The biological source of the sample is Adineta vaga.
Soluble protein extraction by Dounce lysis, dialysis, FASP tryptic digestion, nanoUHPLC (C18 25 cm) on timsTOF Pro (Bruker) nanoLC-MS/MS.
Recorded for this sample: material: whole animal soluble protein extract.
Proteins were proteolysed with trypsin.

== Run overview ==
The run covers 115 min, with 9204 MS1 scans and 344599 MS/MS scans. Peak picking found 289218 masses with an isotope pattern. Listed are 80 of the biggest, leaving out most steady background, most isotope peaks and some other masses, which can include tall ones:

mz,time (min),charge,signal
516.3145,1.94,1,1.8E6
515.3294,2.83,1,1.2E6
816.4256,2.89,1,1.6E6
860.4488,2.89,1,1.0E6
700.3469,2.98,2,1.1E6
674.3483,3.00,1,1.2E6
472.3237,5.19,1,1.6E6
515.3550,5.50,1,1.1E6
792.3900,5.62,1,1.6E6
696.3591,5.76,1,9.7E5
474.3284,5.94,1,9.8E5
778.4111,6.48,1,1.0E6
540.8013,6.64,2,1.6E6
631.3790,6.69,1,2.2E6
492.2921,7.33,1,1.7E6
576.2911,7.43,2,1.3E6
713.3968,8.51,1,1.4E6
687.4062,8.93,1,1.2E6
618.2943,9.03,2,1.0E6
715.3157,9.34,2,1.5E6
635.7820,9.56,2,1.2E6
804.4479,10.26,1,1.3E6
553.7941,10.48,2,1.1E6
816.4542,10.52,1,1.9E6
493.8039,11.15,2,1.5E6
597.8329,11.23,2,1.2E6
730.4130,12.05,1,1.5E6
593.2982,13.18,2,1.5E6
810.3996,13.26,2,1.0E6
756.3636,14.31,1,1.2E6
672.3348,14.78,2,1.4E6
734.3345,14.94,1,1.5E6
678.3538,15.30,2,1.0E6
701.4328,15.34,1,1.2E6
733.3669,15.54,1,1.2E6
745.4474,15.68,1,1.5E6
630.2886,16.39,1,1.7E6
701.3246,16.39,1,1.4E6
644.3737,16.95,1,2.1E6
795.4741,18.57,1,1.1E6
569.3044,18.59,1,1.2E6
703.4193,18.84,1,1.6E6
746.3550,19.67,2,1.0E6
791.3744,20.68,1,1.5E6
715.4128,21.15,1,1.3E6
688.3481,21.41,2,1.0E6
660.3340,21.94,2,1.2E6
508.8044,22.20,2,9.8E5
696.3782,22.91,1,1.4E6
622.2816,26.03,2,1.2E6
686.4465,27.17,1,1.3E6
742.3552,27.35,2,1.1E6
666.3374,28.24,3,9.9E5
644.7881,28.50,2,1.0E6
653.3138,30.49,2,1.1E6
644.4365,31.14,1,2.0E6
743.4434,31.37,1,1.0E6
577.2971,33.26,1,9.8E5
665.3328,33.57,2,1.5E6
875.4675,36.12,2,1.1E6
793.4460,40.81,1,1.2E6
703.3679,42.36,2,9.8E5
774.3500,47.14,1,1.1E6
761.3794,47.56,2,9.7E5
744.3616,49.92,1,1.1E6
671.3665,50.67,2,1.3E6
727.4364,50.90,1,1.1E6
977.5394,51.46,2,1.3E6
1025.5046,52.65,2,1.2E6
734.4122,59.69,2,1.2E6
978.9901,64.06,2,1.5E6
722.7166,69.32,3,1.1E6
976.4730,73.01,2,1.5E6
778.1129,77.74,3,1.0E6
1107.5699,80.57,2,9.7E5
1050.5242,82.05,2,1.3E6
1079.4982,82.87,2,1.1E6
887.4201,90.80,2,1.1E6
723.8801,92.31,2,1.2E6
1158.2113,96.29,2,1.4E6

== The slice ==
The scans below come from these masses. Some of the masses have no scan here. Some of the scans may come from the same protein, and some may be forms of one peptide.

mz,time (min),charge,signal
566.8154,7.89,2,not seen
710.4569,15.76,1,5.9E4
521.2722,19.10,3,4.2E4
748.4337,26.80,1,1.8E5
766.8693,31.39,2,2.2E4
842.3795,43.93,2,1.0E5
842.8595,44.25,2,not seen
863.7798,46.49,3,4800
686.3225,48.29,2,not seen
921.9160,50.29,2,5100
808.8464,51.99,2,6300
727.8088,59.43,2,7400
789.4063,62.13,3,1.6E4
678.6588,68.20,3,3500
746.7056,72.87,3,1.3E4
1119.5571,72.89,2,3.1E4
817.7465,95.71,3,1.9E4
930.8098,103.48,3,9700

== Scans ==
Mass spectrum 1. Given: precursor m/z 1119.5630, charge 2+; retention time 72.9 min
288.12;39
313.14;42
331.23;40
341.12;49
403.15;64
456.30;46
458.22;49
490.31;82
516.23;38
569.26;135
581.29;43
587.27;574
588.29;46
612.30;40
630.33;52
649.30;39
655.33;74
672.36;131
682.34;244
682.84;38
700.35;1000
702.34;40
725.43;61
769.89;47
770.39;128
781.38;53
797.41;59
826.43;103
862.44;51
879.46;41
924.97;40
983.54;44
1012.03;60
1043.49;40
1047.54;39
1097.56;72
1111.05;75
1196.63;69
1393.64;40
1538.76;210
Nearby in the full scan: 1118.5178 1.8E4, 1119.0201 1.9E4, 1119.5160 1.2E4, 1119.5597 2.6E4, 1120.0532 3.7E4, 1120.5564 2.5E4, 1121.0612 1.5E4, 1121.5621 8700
Assignments: 331.23 y3; 725.43 y7; 1097.56 y11; 1196.63 y12; 1538.76 y16; 769.89 y16++; 826.43 y17++; 403.15 b4; 516.23 b5; 587.27 b6; 700.35 b7; 797.41 b8; 655.33 y13-H2O++; 569.26 b6-H2O; 682.34 b7-H2O; 672.36 a7; 1111.05 prec-NH3++
Candidates:
* DTGELALPGGMVDAGEHVSAAIK, 0.90
Source protein: Nudix hydrolase domain-containing protein (EDS130_LOCUS9595, A0A813Y4V3, Adineta ricciae)

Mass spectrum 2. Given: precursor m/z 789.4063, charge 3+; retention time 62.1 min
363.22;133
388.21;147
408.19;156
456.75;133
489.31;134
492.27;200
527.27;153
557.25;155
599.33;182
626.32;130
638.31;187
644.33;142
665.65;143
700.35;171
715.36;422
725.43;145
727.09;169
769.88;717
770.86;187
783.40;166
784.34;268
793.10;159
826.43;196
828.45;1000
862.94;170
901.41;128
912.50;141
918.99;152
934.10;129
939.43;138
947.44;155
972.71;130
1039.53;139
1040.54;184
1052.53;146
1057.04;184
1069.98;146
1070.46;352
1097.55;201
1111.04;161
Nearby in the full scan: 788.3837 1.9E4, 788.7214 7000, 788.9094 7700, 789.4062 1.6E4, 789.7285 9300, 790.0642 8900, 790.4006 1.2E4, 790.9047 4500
Compared with scan 1, the neutral mass is about 128.09 Da heavier. The peaks in common include that scan's y7, y11, y16++ and y17++. Shifted by that mass: that scan's b5 to 644.33 (b6 here), b6 to 715.36 (b7 here), b7 to 828.45 (b8 here).
Assignments: 489.31 y5; 725.43 y7; 363.22 y7++; 1097.55 y11; 769.88 y16++; 826.43 y17++; 644.33 b6; 715.36 b7; 828.45 b8; 1039.53 b11; 1111.04 y23-NH3++; 626.32 b6-H2O; 783.40 prec-H2O+++
Candidates:
* KDTGELALPGGMVDAGEHVSAAIK, 0.90
Source protein: Nudix hydrolase domain-containing protein (EDS130_LOCUS9595, A0A813Y4V3, Adineta ricciae)

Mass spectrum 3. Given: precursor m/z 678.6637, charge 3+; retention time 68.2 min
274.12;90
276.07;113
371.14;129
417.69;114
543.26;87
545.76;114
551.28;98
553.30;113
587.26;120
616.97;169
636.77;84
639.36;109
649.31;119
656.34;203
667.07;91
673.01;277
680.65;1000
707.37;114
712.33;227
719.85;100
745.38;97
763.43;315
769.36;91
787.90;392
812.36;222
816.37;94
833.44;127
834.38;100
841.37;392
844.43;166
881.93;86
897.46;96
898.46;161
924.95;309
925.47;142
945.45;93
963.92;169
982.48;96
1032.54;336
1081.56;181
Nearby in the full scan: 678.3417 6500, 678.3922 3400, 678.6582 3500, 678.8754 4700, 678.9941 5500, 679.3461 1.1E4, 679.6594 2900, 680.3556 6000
Assignments: 553.30 y5; 763.43 y7; 1032.54 y10; 787.90 y14++; 844.43 y15++
Candidates:
* ADC(cam)LYLHEPGDPLASFTK, 0.90
Source protein: CCR4-NOT transcription complex subunit 4 (EDS130_LOCUS26359, A0A814L6G1, Adineta ricciae)

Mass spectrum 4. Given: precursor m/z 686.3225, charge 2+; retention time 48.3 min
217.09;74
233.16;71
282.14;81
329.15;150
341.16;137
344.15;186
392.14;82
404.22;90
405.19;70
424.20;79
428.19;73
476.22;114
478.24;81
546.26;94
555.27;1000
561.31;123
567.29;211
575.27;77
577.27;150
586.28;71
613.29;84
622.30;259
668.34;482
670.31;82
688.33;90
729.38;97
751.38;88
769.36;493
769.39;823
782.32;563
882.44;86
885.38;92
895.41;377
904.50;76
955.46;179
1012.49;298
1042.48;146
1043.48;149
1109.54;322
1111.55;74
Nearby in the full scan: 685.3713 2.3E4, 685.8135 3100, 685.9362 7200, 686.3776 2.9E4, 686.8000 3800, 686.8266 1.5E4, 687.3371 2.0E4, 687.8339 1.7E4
Assignments: 404.22 y3; 567.29 y4; 668.34 y5; 769.39 y6; 955.46 y7; 478.24 y7++; 1012.49 y8; 1109.54 y9; 555.27 y9++; 751.38 y6-H2O; 546.26 y9-H2O++; 341.16 int(PGW)
Candidates:
* FDPGWTTYTQR, 0.99
Source protein: alpha-L-rhamnosidase (XAT740_LOCUS36724, A0A815PFR9, Adineta ricciae)

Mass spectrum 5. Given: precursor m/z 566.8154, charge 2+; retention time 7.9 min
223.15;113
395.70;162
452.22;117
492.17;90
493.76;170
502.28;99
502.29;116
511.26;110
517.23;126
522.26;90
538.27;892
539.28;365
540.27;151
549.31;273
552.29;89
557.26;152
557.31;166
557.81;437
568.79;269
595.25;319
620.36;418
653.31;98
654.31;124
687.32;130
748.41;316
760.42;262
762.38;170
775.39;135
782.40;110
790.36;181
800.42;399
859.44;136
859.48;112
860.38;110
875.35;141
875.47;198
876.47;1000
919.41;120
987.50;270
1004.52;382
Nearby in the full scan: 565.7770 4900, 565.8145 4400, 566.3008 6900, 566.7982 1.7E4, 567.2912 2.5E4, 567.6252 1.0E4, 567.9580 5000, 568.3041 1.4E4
Assignments: 549.31 y4; 620.36 y5; 748.41 y6; 876.47 y7; 1004.52 y8; 859.44 y7-NH3; 987.50 y8-NH3; 557.81 prec-H2O++
Candidates:
* KQQQAFLNR, 0.99
Source protein: GOST seven transmembrane domain-containing protein (IZO911_LOCUS22631, A0A818S7I0, Adineta steineri)

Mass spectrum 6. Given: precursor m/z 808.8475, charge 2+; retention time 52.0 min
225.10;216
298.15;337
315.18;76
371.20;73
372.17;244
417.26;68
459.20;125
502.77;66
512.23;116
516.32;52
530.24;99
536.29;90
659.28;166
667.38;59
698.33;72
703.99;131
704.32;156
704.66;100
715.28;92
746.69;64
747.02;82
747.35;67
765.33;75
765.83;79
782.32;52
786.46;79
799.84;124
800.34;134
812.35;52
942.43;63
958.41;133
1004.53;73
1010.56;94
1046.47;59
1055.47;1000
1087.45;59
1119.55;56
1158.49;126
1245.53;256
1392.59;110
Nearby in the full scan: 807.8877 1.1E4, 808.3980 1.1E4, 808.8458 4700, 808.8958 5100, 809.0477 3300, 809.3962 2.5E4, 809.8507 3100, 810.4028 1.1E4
Assignments: 536.29 y4; 958.41 y7; 1087.45 y8; 1158.49 y9; 1245.53 y10; 1392.59 y11; 765.33 y12++; 225.10 b2; 372.17 b3; 459.20 b4; 530.24 b5; 659.28 b6; 512.23 b5-H2O; 799.84 prec-H2O++; 800.34 prec-NH3++; 765.83 y12++ iso1
Candidates:
* SHFSAEFC(cam)DFVDR, 0.99
Source protein: mitogen-activated protein kinase kinase (EDS130_LOCUS2070, A0A813P402, Adineta ricciae)
Apparently also in the isolation window: WKPETEEEFEDSMGNVVNKR/3 at m/z 808.71, with 315.18 b2; 417.26 y3; 516.32 y4; 786.46 y7; 1004.53 y9

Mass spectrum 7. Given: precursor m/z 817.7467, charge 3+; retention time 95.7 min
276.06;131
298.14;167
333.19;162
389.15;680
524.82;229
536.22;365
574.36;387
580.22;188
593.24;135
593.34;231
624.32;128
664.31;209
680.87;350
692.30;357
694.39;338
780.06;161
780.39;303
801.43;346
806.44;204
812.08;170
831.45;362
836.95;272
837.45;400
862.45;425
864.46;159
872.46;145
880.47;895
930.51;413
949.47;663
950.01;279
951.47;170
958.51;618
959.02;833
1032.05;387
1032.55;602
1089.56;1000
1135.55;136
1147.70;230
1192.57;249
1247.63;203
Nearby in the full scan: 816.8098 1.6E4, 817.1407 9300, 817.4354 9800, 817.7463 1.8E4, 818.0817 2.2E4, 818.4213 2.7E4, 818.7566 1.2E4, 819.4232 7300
Assignments: 333.19 y3; 593.34 y5; 694.39 y6; 831.45 y7; 1247.63 y11; 624.32 y11++; 680.87 y12++; 801.43 y14++; 836.95 y15++; 880.47 y16++; 958.51 y18++; 1032.05 y19++; 1089.56 y20++; 780.06 y21+++; 389.15 b3; 536.22 b4; 593.24 b5; 692.30 b6; 950.01 y18-NH3++; 664.31 a6; 812.08 prec-NH3+++; 276.06 int(C(cam)D); 780.39 y21+++ iso1; 837.45 y15++ iso1; 959.02 y18++ iso1; 1032.55 y19++ iso1
Candidates:
* LC(cam)DFGVSAQLIDSTLHTFIGTR, 0.99
Source protein: mitogen-activated protein kinase kinase (EDS130_LOCUS2070, A0A813P402, Adineta ricciae)

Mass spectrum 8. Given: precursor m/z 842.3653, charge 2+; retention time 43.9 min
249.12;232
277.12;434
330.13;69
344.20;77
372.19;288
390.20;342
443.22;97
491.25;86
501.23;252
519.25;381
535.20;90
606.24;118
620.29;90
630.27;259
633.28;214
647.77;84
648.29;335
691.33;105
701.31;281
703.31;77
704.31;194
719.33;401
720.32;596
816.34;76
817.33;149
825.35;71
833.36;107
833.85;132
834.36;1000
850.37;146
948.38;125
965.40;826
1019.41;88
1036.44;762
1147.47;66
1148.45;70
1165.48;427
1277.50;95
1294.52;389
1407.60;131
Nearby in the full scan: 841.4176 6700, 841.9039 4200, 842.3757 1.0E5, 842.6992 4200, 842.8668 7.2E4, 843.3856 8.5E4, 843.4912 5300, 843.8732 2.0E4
Assignments: 633.28 y6; 720.32 y7; 834.36 y8; 965.40 y9; 1036.44 y10; 647.77 y12++; 1407.60 y13; 704.31 y13++; 277.12 b2; 390.20 b3; 519.25 b4; 648.29 b5; 719.33 b6; 850.37 b7; 1165.48 b10; 1294.52 b11; 372.19 y4-H2O; 817.33 y8-NH3; 948.38 y9-NH3; 1019.41 y10-NH3; 501.23 b4-H2O; 630.27 b5-H2O; 701.31 b6-H2O; 1147.47 b10-H2O; 1148.45 b10-NH3; 1277.50 b11-NH3; 249.12 a2; 491.25 a4; 620.29 a5; 691.33 a6; 833.36 prec-H2O++; 833.85 prec-NH3++; 330.13 int(EEA); 443.22 int(IEEA)
Candidates:
* EFIEEAMNSNEDGAK, 0.99
Source protein: Nudix hydrolase domain-containing protein (EDS130_LOCUS9595, A0A813Y4V3, Adineta ricciae)

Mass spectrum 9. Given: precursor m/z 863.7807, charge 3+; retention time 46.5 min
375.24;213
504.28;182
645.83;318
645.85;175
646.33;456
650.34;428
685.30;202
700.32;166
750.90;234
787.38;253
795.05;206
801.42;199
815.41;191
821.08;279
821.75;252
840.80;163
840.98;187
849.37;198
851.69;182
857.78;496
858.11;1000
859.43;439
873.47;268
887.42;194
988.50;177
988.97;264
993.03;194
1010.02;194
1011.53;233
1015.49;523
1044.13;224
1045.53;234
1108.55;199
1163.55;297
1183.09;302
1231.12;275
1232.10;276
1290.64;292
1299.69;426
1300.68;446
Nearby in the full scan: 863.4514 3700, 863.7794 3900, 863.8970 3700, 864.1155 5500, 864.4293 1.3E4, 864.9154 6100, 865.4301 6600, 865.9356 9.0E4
Assignments: 873.47 y7; 988.50 y8; 1299.69 y11; 650.34 y11++; 993.03 y17++; 1231.12 y21++; 821.08 y21+++; 887.42 b8; 1015.49 b9; 1290.64 b11; 645.83 b11++; 750.90 b13++; 801.42 b14++; 1108.55 b19++; 1163.55 b20-H2O++; 859.43 a8; 857.78 prec-H2O+++; 858.11 prec-NH3+++; 646.33 b11++ iso1; 1300.68 y11 iso1
Candidates:
* KPYSENPAQFKPLTDEEIQQVK, 0.90
Source protein: CCR4-NOT transcription complex subunit 4 (EDS130_LOCUS26359, A0A814L6G1, Adineta ricciae)

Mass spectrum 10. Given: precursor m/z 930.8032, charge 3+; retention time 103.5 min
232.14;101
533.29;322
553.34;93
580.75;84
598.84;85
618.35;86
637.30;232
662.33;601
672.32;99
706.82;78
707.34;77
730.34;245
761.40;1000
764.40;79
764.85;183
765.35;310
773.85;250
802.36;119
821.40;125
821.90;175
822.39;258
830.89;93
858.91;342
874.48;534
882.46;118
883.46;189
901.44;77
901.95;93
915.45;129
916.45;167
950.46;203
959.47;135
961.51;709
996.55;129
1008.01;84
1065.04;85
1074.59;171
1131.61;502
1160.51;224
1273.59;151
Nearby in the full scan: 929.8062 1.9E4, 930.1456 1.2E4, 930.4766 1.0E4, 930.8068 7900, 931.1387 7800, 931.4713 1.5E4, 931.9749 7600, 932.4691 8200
Assignments: 232.14 y2; 533.29 y5; 662.33 y6; 761.40 y7; 874.48 y8; 961.51 y9; 1074.59 y10; 1131.61 y11; 1160.51 b11; 580.75 b11++; 1273.59 b12; 637.30 b12++; 730.34 b13++; 773.85 b14++; 858.91 b16++; 915.45 b17++; 1065.04 b20++; 764.85 b14-H2O++; 821.40 b15-H2O++; 765.35 b14-H2O++ iso1; 821.90 b15-H2O++ iso1; 822.39 b15-H2O++ iso2
Candidates:
* LEGAHYGVMSDIWSLGLSLVEMAVGR, 0.90
Source protein: mitogen-activated protein kinase kinase (EDS130_LOCUS2070, A0A813P402, Adineta ricciae)

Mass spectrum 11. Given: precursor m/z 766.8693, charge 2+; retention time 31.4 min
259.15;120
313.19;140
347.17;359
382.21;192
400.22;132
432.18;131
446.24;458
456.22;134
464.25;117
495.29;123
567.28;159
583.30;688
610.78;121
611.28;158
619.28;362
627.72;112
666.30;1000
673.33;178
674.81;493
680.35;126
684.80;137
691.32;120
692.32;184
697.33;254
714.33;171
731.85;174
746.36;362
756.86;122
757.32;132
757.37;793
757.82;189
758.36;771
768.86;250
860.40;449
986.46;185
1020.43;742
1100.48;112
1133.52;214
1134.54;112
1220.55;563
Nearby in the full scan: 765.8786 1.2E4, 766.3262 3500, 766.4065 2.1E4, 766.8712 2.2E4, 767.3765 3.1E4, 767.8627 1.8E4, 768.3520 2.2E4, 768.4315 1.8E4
Assignments: 347.17 y3; 446.24 y4; 583.30 y5; 746.36 y6; 860.40 y7; 1020.43 y8; 1133.52 y9; 1220.55 y10; 610.78 y10++; 674.81 y11++; 313.19 b3; 400.22 b4; 673.33 b6; 666.30 y11-NH3++; 382.21 b4-H2O; 758.36 prec-NH3++; 611.28 y10++ iso1
Candidates:
* AIQSLC(cam)NYHVDGR, 0.99
Source protein: CCR4-NOT transcription complex subunit 4 (EDS130_LOCUS26359, A0A814L6G1, Adineta ricciae)

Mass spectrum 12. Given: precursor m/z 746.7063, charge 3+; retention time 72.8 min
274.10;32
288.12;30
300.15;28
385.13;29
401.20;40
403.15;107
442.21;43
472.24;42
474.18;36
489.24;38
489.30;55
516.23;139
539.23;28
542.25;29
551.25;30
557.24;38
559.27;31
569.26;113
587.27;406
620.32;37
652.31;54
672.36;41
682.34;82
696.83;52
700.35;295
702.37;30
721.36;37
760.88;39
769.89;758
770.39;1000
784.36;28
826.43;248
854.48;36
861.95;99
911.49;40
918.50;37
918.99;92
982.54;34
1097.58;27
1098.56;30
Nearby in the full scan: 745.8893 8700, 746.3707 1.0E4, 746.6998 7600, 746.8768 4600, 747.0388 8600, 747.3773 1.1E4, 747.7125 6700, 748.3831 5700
The same neutral mass as scan 1, in a different charge state and at about the same time. The peaks in common include scan 1's b4, b5, b6, b7, y11, y16++ and y17++.
Assignments: 489.30 y5; 854.48 y8; 911.49 y9; 982.54 y10; 1097.58 y11; 721.36 y15++; 769.89 y16++; 826.43 y17++; 861.95 y18++; 918.50 y19++; 274.10 b3; 403.15 b4; 516.23 b5; 587.27 b6; 700.35 b7; 760.88 y16-H2O++; 385.13 b4-H2O; 569.26 b6-H2O; 682.34 b7-H2O; 559.27 a6; 672.36 a7; 288.12 int(TGE); 300.15 int(GEL); 401.20 int(TGEL); 442.21 int(PGGMV); 557.24 int(PGGMVD); 770.39 y16++ iso1
Candidates:
* DTGELALPGGMVDAGEHVSAAIK, 0.99
Source protein: Nudix hydrolase domain-containing protein (EDS130_LOCUS9595, A0A813Y4V3, Adineta ricciae)

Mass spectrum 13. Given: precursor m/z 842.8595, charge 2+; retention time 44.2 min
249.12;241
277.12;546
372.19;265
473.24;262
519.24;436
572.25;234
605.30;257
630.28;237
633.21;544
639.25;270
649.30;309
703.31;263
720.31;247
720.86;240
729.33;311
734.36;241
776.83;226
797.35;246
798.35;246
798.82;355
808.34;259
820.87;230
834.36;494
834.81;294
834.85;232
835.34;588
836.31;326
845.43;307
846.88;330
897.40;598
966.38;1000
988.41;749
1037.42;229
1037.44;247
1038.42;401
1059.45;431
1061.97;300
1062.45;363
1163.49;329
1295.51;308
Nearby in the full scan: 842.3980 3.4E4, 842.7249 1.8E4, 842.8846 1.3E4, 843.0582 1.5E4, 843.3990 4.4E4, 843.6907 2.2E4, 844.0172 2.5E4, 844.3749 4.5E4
Relative to scan 8, this peptide measures about 0.99 Da heavier. The peaks in common include that scan's b2, b4 and y7. Moved by the same mass: that scan's b11 to 1295.51, y8 to 835.34, y9 to 966.38, y10 to 1037.42.
Assignments: 720.31 y7; 835.34 y8; 966.38 y9; 1037.42 y10; 277.12 b2; 519.24 b4; 1295.51 b11; 372.19 y4-H2O; 639.25 y12-H2O++; 630.28 b5-H2O; 249.12 a2
Candidates:
* EFIEEAMN(deam)SNEDGAK, 0.85
* EFIEEAMNSN(deam)EDGAK, 0.05
The doubt is over which residue is modified.
Source protein: Nudix hydrolase domain-containing protein (EDS130_LOCUS9595, A0A813Y4V3, Adineta ricciae)

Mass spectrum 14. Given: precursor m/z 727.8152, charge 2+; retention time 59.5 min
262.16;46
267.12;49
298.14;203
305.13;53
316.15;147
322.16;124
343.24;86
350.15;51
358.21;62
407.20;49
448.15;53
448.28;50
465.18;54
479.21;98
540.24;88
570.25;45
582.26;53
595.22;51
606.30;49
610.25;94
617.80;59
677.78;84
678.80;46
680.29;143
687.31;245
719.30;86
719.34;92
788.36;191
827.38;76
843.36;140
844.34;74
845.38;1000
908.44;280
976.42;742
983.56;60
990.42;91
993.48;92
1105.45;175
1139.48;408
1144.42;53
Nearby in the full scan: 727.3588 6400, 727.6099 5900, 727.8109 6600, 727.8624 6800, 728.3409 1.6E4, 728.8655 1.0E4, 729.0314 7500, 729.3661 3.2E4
Assignments: 540.24 y4; 687.31 y5; 788.36 y6; 845.38 y7; 976.42 y8; 1139.48 y9; 570.25 y9++; 316.15 b3; 479.21 b4; 610.25 b5; 827.38 y7-H2O; 298.14 b3-H2O; 582.26 a5; 719.30 prec-NH3++
Candidates:
* DSIYMGTFYDSR, 0.99
Source protein: alpha-L-rhamnosidase (XAT740_LOCUS36724, A0A815PFR9, Adineta ricciae)

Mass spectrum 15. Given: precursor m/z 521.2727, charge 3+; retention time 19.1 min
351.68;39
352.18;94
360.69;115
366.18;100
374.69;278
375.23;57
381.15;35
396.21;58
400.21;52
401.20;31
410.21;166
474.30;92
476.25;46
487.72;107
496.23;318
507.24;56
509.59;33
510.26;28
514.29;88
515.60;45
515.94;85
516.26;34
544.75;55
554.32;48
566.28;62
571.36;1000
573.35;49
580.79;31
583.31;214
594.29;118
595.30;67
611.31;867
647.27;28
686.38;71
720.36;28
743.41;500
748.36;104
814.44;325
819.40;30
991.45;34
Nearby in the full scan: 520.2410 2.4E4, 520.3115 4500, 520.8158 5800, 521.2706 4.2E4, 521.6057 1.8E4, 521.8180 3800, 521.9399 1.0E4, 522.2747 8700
Assignments: 375.23 y3; 474.30 y4; 571.36 y5; 686.38 y6; 743.41 y7; 814.44 y8; 476.25 y9++; 400.21 b3; 611.31 b5; 748.36 b6; 374.69 b6++; 819.40 b7; 410.21 b7++; 991.45 b9; 496.23 b9++; 544.75 b10++; 594.29 b11++; 554.32 y5-NH3; 366.18 b6-NH3++; 401.20 b7-H2O++; 487.72 b9-NH3++; 583.31 a5; 720.36 a6; 515.60 prec-NH3+++; 381.15 int(HAGD)
Candidates:
* RWGPNHAGDPVVTR, 0.99
Source protein: Nudix hydrolase domain-containing protein (EDS130_LOCUS9595, A0A813Y4V3, Adineta ricciae)

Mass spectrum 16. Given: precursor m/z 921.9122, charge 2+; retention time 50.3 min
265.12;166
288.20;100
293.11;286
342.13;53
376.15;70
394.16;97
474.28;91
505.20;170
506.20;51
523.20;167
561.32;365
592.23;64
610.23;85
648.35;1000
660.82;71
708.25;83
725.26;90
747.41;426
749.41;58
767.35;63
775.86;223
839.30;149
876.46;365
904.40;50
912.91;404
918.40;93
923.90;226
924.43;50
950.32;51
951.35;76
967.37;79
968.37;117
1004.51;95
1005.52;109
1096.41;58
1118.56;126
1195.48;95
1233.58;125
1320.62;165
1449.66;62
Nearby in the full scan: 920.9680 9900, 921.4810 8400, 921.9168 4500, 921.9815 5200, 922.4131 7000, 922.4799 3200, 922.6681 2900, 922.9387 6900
Assignments: none
Candidates: no peptide assigned

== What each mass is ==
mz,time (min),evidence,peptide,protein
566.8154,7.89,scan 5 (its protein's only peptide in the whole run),KQQQAFLNR,GOST seven transmembrane domain-containing protein (A0A818S7I0) (rests on one peptide)
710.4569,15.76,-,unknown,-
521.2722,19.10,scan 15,RWGPNHAGDPVVTR,Nudix hydrolase domain-containing protein (A0A813Y4V3)
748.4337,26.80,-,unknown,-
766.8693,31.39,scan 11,AIQSLC(cam)NYHVDGR,CCR4-NOT transcription complex subunit 4 (A0A814L6G1)
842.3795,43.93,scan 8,EFIEEAMNSNEDGAK,Nudix hydrolase domain-containing protein (A0A813Y4V3)
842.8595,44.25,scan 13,EFIEEAMN(deam)SNEDGAK (site uncertain),Nudix hydrolase domain-containing protein (A0A813Y4V3)
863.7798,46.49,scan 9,KPYSENPAQFKPLTDEEIQQVK,CCR4-NOT transcription complex subunit 4 (A0A814L6G1)
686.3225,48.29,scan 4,FDPGWTTYTQR,alpha-L-rhamnosidase (A0A815PFR9)
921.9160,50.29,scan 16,unknown,-
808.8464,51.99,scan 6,SHFSAEFC(cam)DFVDR,mitogen-activated protein kinase kinase (A0A813P402)
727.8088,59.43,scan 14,DSIYMGTFYDSR,alpha-L-rhamnosidase (A0A815PFR9)
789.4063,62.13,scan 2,KDTGELALPGGMVDAGEHVSAAIK,Nudix hydrolase domain-containing protein (A0A813Y4V3)
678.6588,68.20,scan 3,ADC(cam)LYLHEPGDPLASFTK,CCR4-NOT transcription complex subunit 4 (A0A814L6G1)
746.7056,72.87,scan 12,DTGELALPGGMVDAGEHVSAAIK,Nudix hydrolase domain-containing protein (A0A813Y4V3)
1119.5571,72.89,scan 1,DTGELALPGGMVDAGEHVSAAIK,Nudix hydrolase domain-containing protein (A0A813Y4V3)
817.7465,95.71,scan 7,LC(cam)DFGVSAQLIDSTLHTFIGTR,mitogen-activated protein kinase kinase (A0A813P402)
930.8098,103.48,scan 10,LEGAHYGVMSDIWSLGLSLVEMAVGR,mitogen-activated protein kinase kinase (A0A813P402)

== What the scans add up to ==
- Scans 1, 2, 8, 12, 13 and 15: 4 peptides of Nudix hydrolase domain-containing protein (EDS130_LOCUS9595, A0A813Y4V3, Adineta ricciae). These scans cover residues 108-121, 141-164 and 166-180 of its 274 residues.
- Scans 3, 9 and 11: 3 peptides of CCR4-NOT transcription complex subunit 4 (EDS130_LOCUS26359, A0A814L6G1, Adineta ricciae). These scans cover residues 54-75, 165-177 and 201-218 of its 723 residues.
- Scans 4 and 14: 2 peptides of alpha-L-rhamnosidase (XAT740_LOCUS36724, A0A815PFR9, Adineta ricciae). These scans cover residues 647-657 and 741-752 of its 1500 residues.
- Scans 6, 7 and 10: 3 peptides of mitogen-activated protein kinase kinase (EDS130_LOCUS2070, A0A813P402, Adineta ricciae). These scans cover residues 216-237, 245-270 and 325-337 of its 393 residues.